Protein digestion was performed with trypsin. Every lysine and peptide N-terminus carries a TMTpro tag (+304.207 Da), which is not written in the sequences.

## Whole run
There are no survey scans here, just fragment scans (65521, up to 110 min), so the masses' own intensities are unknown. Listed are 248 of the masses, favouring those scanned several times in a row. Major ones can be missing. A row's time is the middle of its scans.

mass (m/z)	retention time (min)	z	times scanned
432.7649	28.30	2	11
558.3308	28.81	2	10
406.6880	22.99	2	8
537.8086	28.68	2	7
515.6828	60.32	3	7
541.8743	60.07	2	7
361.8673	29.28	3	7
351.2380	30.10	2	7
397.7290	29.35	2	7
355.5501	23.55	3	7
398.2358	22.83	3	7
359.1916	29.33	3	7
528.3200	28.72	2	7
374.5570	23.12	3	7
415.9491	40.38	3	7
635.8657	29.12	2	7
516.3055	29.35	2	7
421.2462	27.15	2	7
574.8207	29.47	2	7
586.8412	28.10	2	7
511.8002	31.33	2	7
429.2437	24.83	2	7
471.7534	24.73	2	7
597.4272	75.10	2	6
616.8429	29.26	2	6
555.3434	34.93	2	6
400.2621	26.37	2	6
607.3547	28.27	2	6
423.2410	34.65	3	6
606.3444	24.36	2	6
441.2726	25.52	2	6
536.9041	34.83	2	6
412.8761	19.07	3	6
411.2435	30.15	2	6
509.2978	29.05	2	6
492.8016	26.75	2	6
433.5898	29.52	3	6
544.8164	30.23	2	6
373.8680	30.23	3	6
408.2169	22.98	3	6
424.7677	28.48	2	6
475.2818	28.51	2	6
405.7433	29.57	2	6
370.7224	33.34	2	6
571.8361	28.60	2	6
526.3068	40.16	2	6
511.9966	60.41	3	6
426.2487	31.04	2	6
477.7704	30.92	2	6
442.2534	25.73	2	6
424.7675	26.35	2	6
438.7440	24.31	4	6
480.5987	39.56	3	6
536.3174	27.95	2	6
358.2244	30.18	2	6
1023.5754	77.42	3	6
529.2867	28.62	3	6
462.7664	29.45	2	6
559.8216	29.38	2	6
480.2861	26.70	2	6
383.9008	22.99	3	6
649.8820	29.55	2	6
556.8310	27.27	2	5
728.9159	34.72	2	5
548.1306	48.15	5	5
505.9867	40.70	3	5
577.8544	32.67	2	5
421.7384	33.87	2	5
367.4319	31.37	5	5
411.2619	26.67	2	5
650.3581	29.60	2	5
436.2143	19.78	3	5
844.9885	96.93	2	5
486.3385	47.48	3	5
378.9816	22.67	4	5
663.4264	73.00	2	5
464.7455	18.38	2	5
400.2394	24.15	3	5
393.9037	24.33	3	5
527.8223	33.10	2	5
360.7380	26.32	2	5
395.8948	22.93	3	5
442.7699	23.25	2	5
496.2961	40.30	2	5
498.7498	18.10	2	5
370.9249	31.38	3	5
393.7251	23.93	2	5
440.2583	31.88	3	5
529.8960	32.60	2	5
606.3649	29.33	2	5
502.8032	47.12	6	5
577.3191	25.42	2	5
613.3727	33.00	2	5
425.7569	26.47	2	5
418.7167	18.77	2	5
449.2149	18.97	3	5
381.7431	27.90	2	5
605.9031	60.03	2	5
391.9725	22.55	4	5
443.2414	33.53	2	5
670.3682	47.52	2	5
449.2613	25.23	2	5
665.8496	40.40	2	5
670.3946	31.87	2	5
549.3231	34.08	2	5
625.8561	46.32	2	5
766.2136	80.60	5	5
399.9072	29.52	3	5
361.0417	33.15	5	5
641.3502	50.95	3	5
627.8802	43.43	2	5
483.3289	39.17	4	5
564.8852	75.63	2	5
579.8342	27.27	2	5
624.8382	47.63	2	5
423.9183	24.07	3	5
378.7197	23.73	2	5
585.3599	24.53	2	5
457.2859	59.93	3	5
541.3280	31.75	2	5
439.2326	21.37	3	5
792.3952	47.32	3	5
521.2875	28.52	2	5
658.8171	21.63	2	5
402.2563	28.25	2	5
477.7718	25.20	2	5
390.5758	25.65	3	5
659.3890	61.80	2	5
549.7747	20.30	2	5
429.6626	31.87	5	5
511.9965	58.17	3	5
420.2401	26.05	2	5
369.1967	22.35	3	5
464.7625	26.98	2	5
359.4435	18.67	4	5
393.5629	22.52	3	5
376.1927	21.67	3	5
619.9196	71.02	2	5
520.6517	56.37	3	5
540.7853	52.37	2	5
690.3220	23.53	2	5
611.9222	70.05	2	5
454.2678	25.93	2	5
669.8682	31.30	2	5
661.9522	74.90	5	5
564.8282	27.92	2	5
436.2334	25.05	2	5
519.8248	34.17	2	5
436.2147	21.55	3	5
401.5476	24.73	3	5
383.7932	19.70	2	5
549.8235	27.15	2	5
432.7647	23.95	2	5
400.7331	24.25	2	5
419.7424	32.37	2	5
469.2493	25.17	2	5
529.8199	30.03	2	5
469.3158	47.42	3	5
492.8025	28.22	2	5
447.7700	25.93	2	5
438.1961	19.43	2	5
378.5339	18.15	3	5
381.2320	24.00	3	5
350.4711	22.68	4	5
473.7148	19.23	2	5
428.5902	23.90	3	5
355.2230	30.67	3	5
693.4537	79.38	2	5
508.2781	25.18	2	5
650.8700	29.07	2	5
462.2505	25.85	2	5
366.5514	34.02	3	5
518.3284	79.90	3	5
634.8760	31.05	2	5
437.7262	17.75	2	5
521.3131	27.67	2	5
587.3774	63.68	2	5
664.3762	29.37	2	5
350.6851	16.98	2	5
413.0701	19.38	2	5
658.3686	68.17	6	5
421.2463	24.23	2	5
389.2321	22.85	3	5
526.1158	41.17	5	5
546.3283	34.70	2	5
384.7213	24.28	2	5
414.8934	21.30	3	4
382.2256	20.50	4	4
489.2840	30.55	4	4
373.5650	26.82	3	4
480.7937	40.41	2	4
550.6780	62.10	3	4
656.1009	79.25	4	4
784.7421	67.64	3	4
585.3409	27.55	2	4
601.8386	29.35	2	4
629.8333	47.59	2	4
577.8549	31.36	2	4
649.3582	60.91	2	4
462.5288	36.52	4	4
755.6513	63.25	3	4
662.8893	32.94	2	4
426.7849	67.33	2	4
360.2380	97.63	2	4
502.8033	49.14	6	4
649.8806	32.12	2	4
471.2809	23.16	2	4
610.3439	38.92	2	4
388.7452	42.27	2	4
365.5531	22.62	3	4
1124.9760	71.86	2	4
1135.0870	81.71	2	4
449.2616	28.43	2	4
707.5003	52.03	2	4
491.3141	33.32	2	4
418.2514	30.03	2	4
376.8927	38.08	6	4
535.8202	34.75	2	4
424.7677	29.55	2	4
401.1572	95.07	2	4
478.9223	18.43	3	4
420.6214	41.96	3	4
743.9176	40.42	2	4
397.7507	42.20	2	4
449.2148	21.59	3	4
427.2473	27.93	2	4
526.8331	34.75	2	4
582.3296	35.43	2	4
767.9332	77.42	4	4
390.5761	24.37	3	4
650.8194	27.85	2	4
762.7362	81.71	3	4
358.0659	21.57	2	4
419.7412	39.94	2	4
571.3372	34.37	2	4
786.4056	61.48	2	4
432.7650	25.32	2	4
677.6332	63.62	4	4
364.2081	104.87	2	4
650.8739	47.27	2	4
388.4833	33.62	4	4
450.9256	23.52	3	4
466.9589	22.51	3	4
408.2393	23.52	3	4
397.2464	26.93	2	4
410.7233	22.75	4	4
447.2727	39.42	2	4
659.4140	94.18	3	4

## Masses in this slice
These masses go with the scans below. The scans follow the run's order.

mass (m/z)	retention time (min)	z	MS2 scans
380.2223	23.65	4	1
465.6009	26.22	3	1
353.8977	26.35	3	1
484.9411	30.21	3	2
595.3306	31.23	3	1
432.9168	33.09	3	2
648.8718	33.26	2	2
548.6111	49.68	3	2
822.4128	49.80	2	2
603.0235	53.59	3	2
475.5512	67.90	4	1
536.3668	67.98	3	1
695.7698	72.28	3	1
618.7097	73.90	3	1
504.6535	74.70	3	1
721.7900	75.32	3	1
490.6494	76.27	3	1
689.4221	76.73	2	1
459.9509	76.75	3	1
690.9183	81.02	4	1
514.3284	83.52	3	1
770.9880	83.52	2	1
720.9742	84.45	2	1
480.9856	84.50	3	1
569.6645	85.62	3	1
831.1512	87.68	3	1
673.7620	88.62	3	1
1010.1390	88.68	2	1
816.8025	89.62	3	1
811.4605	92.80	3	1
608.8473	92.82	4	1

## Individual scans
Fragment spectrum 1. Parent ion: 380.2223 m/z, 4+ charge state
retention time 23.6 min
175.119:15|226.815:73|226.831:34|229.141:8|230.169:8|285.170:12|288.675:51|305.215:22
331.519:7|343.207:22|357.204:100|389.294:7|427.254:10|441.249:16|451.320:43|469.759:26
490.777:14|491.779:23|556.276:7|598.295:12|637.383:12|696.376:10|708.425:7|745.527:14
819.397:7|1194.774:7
Leading candidate: RDHPAGEK
Confidence: firm, 98%
Other candidates: none in contention
Annotation: b3++ 357.204, b2++ 288.675, y1 451.320, b6++ 469.759, whole tag 305.215, b5++ 441.249, y3 637.383, b3-NH3 696.376, y4 708.425

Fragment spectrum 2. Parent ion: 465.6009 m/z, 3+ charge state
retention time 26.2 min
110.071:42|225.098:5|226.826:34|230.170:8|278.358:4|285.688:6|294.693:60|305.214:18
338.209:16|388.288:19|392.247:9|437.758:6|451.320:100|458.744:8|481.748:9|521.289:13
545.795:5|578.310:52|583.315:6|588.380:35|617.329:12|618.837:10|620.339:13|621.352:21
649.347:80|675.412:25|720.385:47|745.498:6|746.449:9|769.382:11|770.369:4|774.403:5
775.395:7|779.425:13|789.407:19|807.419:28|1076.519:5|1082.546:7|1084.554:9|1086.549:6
Leading candidate: SEGAASHK
Confidence: firm, 99%
Other candidates: none in contention
Annotation: y1 451.320, b4 649.347, y2++ 294.693, b3 578.310, b5 720.385, Imm-H 110.071, y2 588.380, b6 807.419, y3 675.412, a4 621.352, b6-H2O 789.407, whole tag 305.214, y3++ 338.209, a6 779.425, b2 521.289, b1 392.247, y4 746.449, y6++ 437.758, int. SH 225.098

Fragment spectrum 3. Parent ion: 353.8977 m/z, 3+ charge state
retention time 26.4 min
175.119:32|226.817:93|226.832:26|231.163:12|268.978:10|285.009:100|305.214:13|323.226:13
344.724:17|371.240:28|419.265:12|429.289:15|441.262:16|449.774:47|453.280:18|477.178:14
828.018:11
Leading candidate: no confident match

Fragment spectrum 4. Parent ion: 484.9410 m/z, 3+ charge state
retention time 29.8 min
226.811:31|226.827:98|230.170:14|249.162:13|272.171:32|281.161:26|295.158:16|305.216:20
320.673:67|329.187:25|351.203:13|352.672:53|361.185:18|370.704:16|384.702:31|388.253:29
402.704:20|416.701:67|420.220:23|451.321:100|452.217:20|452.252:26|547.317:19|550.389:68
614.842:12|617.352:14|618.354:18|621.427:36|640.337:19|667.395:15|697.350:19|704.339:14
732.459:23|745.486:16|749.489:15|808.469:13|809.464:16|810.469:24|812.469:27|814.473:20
Leading candidate: M[+15.9949]HDQAVK
Confidence: firm, 99%
Other candidates: none in contention
Annotation: y1 451.321, y2 550.389, b4++ 416.701, b3++ 352.672, y3 621.427, b1 452.252, y4-NH3 732.459, b5++ 452.217, whole tag 305.216, b3-CH4SO 640.337, b2++ 295.158, y4 749.489, b3 704.339

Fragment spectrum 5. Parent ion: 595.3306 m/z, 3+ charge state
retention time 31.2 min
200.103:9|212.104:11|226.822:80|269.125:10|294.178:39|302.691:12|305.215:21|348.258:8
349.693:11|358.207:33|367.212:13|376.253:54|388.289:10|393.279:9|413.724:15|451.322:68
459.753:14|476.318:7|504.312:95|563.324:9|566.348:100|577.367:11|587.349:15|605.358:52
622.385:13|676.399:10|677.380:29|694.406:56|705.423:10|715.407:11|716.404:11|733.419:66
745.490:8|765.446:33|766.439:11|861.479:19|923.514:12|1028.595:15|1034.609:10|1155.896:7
Leading candidate: AQTQQGTAQDK
Confidence: firm, 99%
Other candidates: none in contention
Annotation: y2 566.348, b2 504.312, y1 451.322, b4 733.419, y3 694.406, b1 376.253, b3 605.358, y4 765.446, y3-NH3 677.380, whole tag 305.215, b5 861.479, b3-H2O 587.349, y6 923.514, a3 577.367, b4-H2O 715.407, y3-H2O 676.399, a4 705.423, int. AQ 200.103, a1 348.258, a2 476.318

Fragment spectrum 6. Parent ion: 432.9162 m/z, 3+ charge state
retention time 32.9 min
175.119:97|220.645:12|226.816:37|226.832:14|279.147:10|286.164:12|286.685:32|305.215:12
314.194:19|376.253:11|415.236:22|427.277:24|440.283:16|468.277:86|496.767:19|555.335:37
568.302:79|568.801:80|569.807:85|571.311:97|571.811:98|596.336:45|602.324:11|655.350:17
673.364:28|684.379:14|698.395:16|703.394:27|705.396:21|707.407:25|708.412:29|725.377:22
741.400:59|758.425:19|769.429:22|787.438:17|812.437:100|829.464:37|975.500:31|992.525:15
Leading candidate: YAGEQIRR
Confidence: firm, 99%
Other candidates: none in contention
Annotation: y7-NH3 812.437, y1 175.119, b1 468.277, y6-NH3 741.400, b3 596.336, y4-NH3 555.335, y7 829.464, y4++ 286.685, y3-NH3 427.277, b4 725.377, y7++ 415.236, y6 758.425, y2-NH3 314.194, a1 440.283, y5-NH3 684.379, whole tag 305.215

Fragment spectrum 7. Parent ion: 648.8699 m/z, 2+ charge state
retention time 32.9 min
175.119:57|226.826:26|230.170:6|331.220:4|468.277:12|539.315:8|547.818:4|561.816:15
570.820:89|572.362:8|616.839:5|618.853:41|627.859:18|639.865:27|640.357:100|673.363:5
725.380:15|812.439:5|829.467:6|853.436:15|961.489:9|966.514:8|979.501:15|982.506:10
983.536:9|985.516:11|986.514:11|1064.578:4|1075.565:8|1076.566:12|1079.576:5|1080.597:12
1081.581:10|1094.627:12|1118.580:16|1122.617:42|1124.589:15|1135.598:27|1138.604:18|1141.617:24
The same neutral mass as scan 6, at another charge and at about the same time. Shared peaks include that scan's b1, b4, y1 and y7.
Leading candidate: YAGEQIRR
Confidence: firm, 99%
Other candidates: none in contention
Annotation: prec-NH3++ 640.357, y1 175.119, b7 1122.617, prec-H2O++ 639.865, b7++ 561.816, b4 725.380, b5 853.436, b1 468.277, a7 1094.627, b2 539.315, b6 966.514, y4 572.362, y7 829.467, y7-NH3 812.439, y2 331.220

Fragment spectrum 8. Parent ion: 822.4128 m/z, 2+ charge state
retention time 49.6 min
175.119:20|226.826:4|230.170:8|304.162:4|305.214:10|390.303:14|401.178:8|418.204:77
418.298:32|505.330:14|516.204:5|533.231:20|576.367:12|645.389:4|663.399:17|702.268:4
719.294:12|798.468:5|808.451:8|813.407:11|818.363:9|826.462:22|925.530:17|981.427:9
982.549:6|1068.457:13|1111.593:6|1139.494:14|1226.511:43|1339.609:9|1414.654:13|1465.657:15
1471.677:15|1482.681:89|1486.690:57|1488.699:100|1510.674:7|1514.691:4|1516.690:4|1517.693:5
Leading candidate: LSASYVGEDNER
Confidence: firm, 99%
Other candidates: none in contention
Annotation: y3 418.204, b1 418.298, b5 826.462, y4 533.231, y1 175.119, b4 663.399, b6 925.530, a1 390.303, b2 505.330, y10 1139.494, y9 1068.457, b3 576.367, y6 719.294, prec-H2O++ 813.407, whole tag 305.214, y7 818.363, y8 981.427, b5-H2O 808.451, y3-NH3 401.178, b8 1111.593, b7 982.549, a5 798.468, y4-NH3 516.204, y2 304.162, b4-H2O 645.389, y6-NH3 702.268

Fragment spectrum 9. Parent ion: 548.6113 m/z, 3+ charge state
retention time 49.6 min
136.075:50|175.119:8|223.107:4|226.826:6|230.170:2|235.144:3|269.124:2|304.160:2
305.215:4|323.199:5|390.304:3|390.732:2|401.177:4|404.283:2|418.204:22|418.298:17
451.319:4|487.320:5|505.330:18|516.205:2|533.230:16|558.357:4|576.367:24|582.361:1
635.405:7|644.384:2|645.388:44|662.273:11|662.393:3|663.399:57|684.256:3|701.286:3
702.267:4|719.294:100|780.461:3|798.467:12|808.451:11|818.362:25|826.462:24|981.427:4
Same neutral mass as scan 8, at another charge and at about the same time. Recurring here: that scan's b5, y1, y2, y3, y4, y6, y7 and y8.
Leading candidate: LSASYVGEDNER
Confidence: firm, 99%
Other candidates: none in contention
Annotation: y6 719.294, b4 663.399, Imm-Y 136.075, b4-H2O 645.388, y7 818.362, b5 826.462, b3 576.367, y3 418.204, b2 505.330, b1 418.298, y4 533.230, a5 798.467, b5-H2O 808.451, y5 662.273, y1 175.119, a4 635.405, b2-H2O 487.320, y8 981.427, y6-NH3 702.267, y3-NH3 401.177, b3-H2O 558.357, whole tag 305.215, y6-H2O 701.286, a1 390.304, y2 304.160, y4-NH3 516.205

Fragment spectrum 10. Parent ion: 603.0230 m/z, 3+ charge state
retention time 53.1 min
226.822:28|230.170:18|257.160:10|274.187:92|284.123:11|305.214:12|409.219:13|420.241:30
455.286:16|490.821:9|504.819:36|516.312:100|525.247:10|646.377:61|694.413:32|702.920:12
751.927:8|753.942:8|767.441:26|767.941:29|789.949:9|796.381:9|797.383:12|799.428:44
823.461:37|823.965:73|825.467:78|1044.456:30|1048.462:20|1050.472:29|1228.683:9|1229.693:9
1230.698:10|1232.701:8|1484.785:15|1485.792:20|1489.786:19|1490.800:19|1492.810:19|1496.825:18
Leading candidate: DGKVPADIEVR
Confidence: firm, 99%
Other candidates: none in contention
Annotation: y4 516.312, y2 274.187, b7++ 646.377, y7 799.428, b4++ 504.819, y10++ 694.413, b1 420.241, b9++ 13C 767.941, b9++ 767.441, b3++ 455.286, whole tag 305.214, b8++ 702.920, int. PAD 284.123, y2-NH3 257.160

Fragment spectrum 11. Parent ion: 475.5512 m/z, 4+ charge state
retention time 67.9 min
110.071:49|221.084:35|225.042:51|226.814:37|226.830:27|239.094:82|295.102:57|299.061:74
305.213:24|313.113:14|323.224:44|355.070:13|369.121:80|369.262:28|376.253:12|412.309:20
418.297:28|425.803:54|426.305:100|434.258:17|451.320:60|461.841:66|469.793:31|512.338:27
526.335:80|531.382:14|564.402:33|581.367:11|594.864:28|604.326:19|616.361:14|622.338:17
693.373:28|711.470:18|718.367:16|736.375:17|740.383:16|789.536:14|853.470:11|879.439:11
Leading candidate: no reliable match

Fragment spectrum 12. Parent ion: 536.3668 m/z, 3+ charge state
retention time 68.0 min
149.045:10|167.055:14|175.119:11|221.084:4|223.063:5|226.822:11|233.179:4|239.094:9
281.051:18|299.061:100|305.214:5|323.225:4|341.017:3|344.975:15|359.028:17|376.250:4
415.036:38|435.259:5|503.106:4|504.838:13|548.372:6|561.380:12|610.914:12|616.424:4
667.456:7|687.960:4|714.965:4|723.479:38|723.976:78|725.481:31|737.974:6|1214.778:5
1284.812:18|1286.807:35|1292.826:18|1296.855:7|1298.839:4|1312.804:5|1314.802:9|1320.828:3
Leading candidate: AVTKLVLVR
Confidence: good, 90%
Other candidates: none in contention
Annotation: b4++ 504.838, b5++ 561.380, b6++ 610.914, y1 175.119, b7++ 667.456, a3 548.372, whole tag 305.214, b1 376.250, y8++ 616.424

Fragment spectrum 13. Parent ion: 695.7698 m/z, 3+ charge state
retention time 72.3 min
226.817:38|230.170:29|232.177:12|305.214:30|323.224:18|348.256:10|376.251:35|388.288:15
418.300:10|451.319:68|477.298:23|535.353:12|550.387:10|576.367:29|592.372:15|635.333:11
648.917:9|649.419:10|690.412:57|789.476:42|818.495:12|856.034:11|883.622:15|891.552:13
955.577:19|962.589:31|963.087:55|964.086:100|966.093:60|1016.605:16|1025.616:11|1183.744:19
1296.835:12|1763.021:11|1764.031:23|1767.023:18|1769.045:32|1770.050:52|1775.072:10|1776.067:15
Leading candidate: ATVNVLNWKK
Confidence: firm, 99%
Other candidates: none in contention
Annotation: y1 451.319, b4 690.412, b5 789.476, b1 376.251, whole tag 305.214, b3 576.367, b2 477.298, y4 1183.744, b7 1016.605, y4++ 592.372, y2 883.622, y3++ 535.353, y5 1296.835, y5++ 13C 649.419, a1 348.256, y5++ 648.917

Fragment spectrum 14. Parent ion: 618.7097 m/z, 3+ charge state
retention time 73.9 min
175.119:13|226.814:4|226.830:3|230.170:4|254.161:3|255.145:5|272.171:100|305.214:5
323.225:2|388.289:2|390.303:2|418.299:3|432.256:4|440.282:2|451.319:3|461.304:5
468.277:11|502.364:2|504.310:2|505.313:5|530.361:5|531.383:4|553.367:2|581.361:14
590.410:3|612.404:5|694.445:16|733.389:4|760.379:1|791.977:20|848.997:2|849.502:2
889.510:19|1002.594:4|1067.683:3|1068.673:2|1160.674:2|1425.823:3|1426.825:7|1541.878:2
Leading candidate: YIIPKPFDPR
Confidence: firm, 99%
Other candidates: none in contention
Annotation: y2 272.171, b8++ 791.977, int. PKPFD 889.510, b3 694.445, b2 581.361, y1 175.119, b1 468.277, y2-NH3 255.145, int. PK 530.361, whole tag 305.214, b5++ 612.404, y2-H2O 254.161, a1 440.282, y7 1160.674, a2 553.367, int. PK-CO 502.364

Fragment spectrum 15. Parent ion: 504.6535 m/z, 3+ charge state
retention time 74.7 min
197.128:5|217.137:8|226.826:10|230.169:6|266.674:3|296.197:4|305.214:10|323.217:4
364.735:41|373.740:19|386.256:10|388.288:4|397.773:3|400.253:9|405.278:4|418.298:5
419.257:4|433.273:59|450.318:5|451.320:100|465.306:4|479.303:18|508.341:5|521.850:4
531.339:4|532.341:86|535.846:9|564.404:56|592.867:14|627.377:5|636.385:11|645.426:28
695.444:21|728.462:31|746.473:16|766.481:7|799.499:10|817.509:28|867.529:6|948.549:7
Leading candidate: QVLTAMIK
Confidence: firm, 99%
Other candidates: none in contention
Annotation: y1 451.320, b2 532.341, b1 433.273, y2 564.404, b4-H2O 728.462, b5 817.509, b3 645.426, y3 695.444, b4 746.473, whole tag 305.214, b5-H2O 799.499, y4 766.481, b6 948.549, y5 867.529, y7-H2O++ 531.339, a1 405.278

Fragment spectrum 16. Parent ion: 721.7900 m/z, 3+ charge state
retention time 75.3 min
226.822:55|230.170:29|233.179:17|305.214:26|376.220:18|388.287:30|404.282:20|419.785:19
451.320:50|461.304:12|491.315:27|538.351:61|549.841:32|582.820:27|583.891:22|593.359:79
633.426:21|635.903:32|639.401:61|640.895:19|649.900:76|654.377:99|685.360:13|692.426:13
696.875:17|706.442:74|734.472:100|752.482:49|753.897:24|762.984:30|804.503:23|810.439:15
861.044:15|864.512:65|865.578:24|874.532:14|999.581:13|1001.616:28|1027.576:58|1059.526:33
Leading candidate: KTPYSILLTSK
Confidence: firm, 99%
Other candidates: none in contention
Annotation: y4-H2O 734.472, b5++ 593.359, b6++ 649.900, b7++ 706.442, y2 538.351, y3 639.401, y1 451.320, y4 752.482, b4++ 549.841, b8++ 762.984, whole tag 305.214, b9-H2O++ 804.503, b6-H2O++ 640.895, b2++ 419.785

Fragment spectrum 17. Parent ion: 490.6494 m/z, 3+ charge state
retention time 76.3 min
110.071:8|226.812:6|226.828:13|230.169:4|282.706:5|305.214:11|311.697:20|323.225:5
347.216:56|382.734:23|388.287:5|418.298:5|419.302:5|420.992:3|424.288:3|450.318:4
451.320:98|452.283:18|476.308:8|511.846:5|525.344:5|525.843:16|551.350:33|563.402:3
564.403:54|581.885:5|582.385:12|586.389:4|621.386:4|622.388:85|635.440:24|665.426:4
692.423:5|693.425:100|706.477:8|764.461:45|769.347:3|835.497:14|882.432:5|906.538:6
Leading candidate: FVAAAAALK
Confidence: firm, 99%
Other candidates: none in contention
Annotation: b4 693.425, y1 451.320, b3 622.388, y2 564.403, b5 764.461, b2 551.350, y3 635.440, b1 452.283, b6 835.497, whole tag 305.214, y4 706.477, b7 906.538, y2++ 282.706, a4 665.426, a1 424.288

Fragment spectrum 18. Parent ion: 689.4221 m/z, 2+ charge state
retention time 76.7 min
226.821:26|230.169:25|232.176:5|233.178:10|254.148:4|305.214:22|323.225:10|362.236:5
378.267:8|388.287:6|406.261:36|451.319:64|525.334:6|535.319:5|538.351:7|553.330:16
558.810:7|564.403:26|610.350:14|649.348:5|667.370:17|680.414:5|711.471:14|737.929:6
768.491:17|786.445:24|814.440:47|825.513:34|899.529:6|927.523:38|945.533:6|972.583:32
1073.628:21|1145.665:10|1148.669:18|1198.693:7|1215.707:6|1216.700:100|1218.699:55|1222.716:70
Leading candidate: TFGGFLK
Confidence: firm, 99%
Other candidates: none in contention
Annotation: y1 451.319, b5 814.440, b6 927.523, b1 406.261, y5 825.513, y6 972.583, y2 564.403, a5 786.445, whole tag 305.214, y4 768.491, b4 667.370, b2 553.330, b3 610.350, y3 711.471, a1 378.267, a2 525.334, a6 899.529, b2-H2O 535.319, prec-H2O++ 680.414

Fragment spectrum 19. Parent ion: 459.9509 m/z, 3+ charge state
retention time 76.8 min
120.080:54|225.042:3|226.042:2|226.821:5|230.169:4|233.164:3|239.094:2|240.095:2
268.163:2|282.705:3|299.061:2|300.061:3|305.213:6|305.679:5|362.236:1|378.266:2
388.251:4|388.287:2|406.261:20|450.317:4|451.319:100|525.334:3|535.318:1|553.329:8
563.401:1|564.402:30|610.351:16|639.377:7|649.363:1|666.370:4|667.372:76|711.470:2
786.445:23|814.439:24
The same neutral mass as scan 18, at another charge and at about the same time. The peaks in common include scan 18's b1, b2, b3, b4, b5, y1, y2 and y3.
Leading candidate: TFGGFLK
Confidence: firm, 99%
Other candidates: none in contention
Annotation: y1 451.319, b4 667.372, Imm-F 120.080, y2 564.402, b5 814.439, a5 786.445, b1 406.261, b3 610.351, b2 553.329, a4 639.377, whole tag 305.213, a2 525.334, y2++ 282.705, a1 378.266, y3 711.470, b2-H2O 535.318, b4-H2O 649.363

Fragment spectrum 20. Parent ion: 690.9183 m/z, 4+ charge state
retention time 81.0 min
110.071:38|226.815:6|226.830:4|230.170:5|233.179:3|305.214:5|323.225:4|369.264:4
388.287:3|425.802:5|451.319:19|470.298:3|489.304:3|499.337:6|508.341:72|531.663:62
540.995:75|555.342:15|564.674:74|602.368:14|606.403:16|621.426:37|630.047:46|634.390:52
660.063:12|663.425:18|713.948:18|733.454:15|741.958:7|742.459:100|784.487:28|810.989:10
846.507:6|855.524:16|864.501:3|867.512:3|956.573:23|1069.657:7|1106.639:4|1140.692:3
Leading candidate: KLFTLNTGHAITAYLGK
Confidence: firm, 99%
Other candidates: none in contention
Annotation: b8++ 742.459, b9+++ 540.995, b10+++ 564.674, y2 508.341, Imm-H 110.071, y3 621.426, y4 784.487, y6 956.573, y1 451.319, b6++ 663.425, b7++ 713.948, y5 855.524, b5++ 606.403, b8-H2O++ 733.454, b11+++ 602.368, b9++ 810.989, y7 1069.657, b3++ 499.337, b10++ 846.507, b2++ 425.802, whole tag 305.214, b1++ 369.264, y8 1140.692

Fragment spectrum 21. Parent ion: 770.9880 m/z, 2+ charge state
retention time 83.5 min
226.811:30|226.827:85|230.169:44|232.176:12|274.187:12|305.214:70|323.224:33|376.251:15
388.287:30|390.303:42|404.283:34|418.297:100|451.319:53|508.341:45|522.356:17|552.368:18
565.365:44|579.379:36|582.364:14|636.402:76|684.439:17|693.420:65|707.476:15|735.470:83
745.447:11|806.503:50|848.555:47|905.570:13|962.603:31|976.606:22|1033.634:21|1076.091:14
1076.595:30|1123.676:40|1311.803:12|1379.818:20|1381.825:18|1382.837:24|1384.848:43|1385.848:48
Leading candidate: IFAVINAGK
Confidence: firm, 99%
Other candidates: none in contention
Annotation: b1 418.297, b4 735.470, b3 636.402, whole tag 305.214, y4 693.420, y1 451.319, y5 806.503, b5 848.555, y2 508.341, b2 565.365, a1 390.303, y8 1123.676, y3 579.379, b6 962.603, y7 976.606, b7 1033.634, a4 707.476, y6 905.570

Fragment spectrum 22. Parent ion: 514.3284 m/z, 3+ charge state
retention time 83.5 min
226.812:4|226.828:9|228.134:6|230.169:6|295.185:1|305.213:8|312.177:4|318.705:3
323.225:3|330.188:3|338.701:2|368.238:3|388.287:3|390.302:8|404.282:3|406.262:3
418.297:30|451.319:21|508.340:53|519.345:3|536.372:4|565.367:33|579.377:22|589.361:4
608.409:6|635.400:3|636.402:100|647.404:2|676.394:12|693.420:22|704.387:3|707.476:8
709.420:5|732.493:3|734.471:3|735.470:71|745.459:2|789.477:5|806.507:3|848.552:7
The same neutral mass as scan 21, at another charge and at about the same time. Recurring here: scan 21's b3, b4, b5, y1, y2, y3, y4 and y5.
Leading candidate: IFAVINAGK
Confidence: firm, 99%
Other candidates: none in contention
Annotation: b3 636.402, b4 735.470, y2 508.340, b2 565.367, b1 418.297, y4 693.420, y3 579.377, y1 451.319, y4-NH3 676.394, whole tag 305.213, a4 707.476, a1 390.302, b5 848.552, int. IN 228.134, a3 608.409, y5-NH3 789.477, y5 806.507, y4-NH3++ 338.701

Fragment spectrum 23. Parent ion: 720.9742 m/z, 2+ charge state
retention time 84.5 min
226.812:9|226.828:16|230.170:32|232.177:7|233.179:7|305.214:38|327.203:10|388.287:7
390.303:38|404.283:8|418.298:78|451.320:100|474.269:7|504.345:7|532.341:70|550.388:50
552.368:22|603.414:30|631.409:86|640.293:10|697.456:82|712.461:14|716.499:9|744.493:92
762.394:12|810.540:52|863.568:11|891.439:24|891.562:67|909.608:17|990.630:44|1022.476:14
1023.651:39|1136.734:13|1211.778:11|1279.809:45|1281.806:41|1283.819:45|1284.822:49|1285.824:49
Leading candidate: INVLFVK
Confidence: firm, 99%
Other candidates: none in contention
Annotation: y1 451.320, b4 744.493, b3 631.409, y3 697.456, b1 418.298, b2 532.341, b5 891.562, y4 810.540, y2 550.388, b6 990.630, y6 1023.651, whole tag 305.214, a1 390.303, a3 603.414, y5 909.608, prec-NH3++ 712.461, a5 863.568, int. NVL 327.203, a4 716.499, int. NVLF 474.269, a2 504.345

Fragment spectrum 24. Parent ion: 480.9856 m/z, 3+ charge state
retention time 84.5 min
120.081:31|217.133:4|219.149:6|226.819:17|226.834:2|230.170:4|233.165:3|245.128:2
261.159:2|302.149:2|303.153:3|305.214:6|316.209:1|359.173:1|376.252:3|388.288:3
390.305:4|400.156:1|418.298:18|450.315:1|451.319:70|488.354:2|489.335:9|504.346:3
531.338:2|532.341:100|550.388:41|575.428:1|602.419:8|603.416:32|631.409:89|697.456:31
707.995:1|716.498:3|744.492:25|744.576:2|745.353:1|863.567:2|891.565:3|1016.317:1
Same neutral mass as scan 23, in a different charge state and at about the same time. Recurring here: scan 23's b1, b2, b3, b4, b5, y1, y2 and y3.
Leading candidate: INVLFVK
Confidence: firm, 98%
Other candidates: none in contention
Annotation: b2 532.341, b3 631.409, y1 451.319, y2 550.388, a3 603.416, y3 697.456, Imm-F 120.081, b4 744.492, b1 418.298, whole tag 305.214, a1 390.305, a2 504.346, b5 891.565, int. LF-CO 233.165, a4 716.498, int. LF 261.159, a5 863.567

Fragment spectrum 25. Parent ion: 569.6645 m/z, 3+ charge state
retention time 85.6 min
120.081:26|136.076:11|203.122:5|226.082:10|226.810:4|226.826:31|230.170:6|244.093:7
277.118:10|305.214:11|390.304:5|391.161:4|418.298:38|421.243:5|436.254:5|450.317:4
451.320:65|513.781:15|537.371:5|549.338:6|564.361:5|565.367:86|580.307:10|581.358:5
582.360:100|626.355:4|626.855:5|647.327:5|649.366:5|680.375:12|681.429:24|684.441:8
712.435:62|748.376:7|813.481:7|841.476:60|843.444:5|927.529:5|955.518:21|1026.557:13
Leading candidate: LFFENAVMK
Confidence: firm, 99%
Other candidates: none in contention
Annotation: y2 582.360, b2 565.367, y1 451.320, b3 712.435, b4 841.476, b1 418.298, Imm-F 120.081, y3 681.429, b5 955.518, b6 1026.557, whole tag 305.214, int. FE 277.118, int. EN-H2O 226.082, a3 684.441, int. EN 244.093, a4 813.481, a1 390.304, a5 927.529, a2 537.371, int. FEN 391.161

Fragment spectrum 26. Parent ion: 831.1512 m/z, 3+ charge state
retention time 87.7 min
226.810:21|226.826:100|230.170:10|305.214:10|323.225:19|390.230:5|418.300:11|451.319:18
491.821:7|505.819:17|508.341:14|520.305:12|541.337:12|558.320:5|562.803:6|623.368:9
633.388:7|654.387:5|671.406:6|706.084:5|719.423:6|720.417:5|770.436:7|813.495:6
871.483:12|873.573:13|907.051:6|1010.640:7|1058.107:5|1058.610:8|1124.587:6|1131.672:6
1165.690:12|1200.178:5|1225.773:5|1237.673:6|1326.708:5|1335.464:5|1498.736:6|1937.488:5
Leading candidate: LLTLAGHAPESILTFDGK
Confidence: firm, 99%
Other candidates: none in contention
Annotation: y1 451.319, b7++ 505.819, y2 508.341, b6 873.573, b8++ 541.337, y5 871.483, b1 418.300, whole tag 305.214, y3 623.368, y4 770.436, b7 1010.640, b10++ 654.387

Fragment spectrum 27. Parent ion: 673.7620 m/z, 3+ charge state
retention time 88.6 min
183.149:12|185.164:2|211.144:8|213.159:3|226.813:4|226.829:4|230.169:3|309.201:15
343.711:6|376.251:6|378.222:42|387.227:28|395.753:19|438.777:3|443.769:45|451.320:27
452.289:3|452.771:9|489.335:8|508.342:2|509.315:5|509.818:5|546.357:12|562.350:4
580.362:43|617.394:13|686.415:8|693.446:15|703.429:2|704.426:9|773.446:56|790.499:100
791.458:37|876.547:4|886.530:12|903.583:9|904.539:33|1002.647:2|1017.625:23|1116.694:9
Leading candidate: ALGASSILVLPIEK
Confidence: firm, 99%
Other candidates: none in contention
Annotation: y4 790.499, b6-H2O 773.446, y2 580.362, b6 791.458, b7 904.539, y1 451.320, b8 1017.625, y4++ 395.753, y3 693.446, b4 617.394, b3 546.357, int. LP-CO 183.149, b7-H2O 886.530, y5 903.583, b9 1116.694, b5 704.426, b5-H2O 686.415, b2 489.335, int. LP 211.144, b1 376.251, a7 876.547, y2-H2O 562.350, int. LV 213.159, y6 1002.647, int. LV-CO 185.164

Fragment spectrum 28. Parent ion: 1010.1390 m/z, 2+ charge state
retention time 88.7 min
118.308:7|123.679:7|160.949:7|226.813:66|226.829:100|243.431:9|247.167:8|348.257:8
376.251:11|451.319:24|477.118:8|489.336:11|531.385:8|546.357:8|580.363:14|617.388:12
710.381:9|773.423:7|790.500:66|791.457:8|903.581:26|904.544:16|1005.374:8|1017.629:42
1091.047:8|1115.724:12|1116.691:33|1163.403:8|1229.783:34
Same neutral mass as scan 27, in a different charge state and at about the same time. Shared peaks include scan 27's b6, b7, b8, b9, y1, y2, y4 and y5.
Leading candidate: ALGASSILVLPIEK
Confidence: firm, 99%
Other candidates: none in contention
Annotation: y4 790.500, b8 1017.629, b10 1229.783, b9 1116.691, y5 903.581, y1 451.319, b7 904.544, y2 580.363, b4 617.388, y7 1115.724, b2 489.336, b1 376.251, a1 348.257, b6 791.457, b3 546.357

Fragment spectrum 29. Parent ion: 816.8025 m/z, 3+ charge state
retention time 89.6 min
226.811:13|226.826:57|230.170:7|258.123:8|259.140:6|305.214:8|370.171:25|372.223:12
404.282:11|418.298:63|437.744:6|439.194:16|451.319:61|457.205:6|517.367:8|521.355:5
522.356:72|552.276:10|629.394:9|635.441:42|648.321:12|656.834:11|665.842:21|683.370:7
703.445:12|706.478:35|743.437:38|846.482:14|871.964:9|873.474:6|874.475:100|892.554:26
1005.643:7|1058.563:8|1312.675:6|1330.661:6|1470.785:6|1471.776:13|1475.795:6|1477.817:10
Leading candidate: LPNNMPSGQSLIWALAK
Confidence: firm, 99%
Other candidates: none in contention
Annotation: b5 874.475, y2 522.356, b1 418.298, y1 451.319, y3 635.441, b4 743.437, y4 706.478, y5 892.554, int. PSGQ 370.171, a5 846.482, b3 629.394, whole tag 305.214, b7 1058.563, int. WA 258.123, y6 1005.643, int. PSGQS 457.205

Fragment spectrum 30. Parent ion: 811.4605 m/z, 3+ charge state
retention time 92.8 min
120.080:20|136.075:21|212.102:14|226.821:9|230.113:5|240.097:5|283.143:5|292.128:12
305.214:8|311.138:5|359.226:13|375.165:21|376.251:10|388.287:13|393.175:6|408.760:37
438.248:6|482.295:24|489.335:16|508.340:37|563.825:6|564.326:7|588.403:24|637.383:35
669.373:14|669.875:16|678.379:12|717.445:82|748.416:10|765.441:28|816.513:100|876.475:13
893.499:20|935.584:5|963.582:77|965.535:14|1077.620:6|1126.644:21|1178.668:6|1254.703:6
Leading candidate: ALVEVFYQTLAQQEKG
Confidence: firm, 99%
Other candidates: none in contention
Annotation: b5 816.513, b4 717.445, b6 963.582, y2 508.340, y3 637.383, y4 765.441, b3 588.403, int. YQT-H2O 375.165, Imm-Y 136.075, b7 1126.644, Imm-F 120.080, y5 893.499, b2 489.335, int. QT-H2O 212.102, y5-NH3 876.475, int. YQ 292.128, b1 376.251, y4-NH3 748.416, whole tag 305.214, y7 1077.620, int. YQT 393.175, y8 1178.668, y5-H2O++ 438.248, b8 1254.703, int. FY-CO 283.143, int. FY 311.138, int. QT 230.113, a6 935.584

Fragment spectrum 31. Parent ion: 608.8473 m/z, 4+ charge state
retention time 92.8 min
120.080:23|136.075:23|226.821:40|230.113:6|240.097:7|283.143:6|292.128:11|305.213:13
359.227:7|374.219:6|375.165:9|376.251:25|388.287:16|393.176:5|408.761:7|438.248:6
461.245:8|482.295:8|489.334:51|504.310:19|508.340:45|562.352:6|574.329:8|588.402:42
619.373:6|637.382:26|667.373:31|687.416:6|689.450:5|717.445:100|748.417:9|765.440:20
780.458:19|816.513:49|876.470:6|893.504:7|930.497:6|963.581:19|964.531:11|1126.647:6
The same neutral mass as scan 30, in a different charge state and at about the same time. Recurring here: that scan's b4, b5, b6, b7, y2, y3, y4 and y5.
Leading candidate: ALVEVFYQTLAQQEKG
Confidence: firm, 99%
Other candidates: none in contention
Annotation: b4 717.445, b2 489.334, b5 816.513, y2 508.340, b3 588.402, y3 637.382, b1 376.251, Imm-Y 136.075, Imm-F 120.080, y4 765.440, b6 963.581, whole tag 305.213, y6 964.531, int. YQ 292.128, y4-NH3 748.417, int. YQT-H2O 375.165, y5 893.504, y4-H2O++ 374.219, y3-H2O 619.373, y5-NH3 876.470, int. EK 562.352, int. QT 230.113, y5-H2O++ 438.248, b7 1126.647, a4 689.450, int. YQT 393.176

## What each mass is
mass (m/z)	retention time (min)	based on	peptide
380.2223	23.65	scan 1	RDHPAGEK
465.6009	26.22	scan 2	SEGAASHK
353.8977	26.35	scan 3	no label
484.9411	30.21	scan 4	M[+15.9949]HDQAVK
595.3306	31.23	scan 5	AQTQQGTAQDK
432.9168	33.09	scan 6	YAGEQIRR
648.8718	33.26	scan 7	YAGEQIRR
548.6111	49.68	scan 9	LSASYVGEDNER
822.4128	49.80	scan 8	LSASYVGEDNER
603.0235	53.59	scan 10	DGKVPADIEVR
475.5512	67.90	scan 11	no label
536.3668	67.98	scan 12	AVTKLVLVR
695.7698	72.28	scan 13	ATVNVLNWKK
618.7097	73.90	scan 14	YIIPKPFDPR
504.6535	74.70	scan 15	QVLTAMIK
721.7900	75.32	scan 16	KTPYSILLTSK
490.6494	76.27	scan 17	FVAAAAALK
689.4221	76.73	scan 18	TFGGFLK
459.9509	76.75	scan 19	TFGGFLK
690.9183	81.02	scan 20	KLFTLNTGHAITAYLGK
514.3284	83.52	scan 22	IFAVINAGK
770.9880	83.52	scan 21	IFAVINAGK
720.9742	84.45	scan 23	INVLFVK
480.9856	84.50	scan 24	INVLFVK
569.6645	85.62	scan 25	LFFENAVMK
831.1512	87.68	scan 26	LLTLAGHAPESILTFDGK
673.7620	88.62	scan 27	ALGASSILVLPIEK
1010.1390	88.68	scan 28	ALGASSILVLPIEK
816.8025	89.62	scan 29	LPNNMPSGQSLIWALAK
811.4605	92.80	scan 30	ALVEVFYQTLAQQEKG
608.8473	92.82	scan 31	ALVEVFYQTLAQQEKG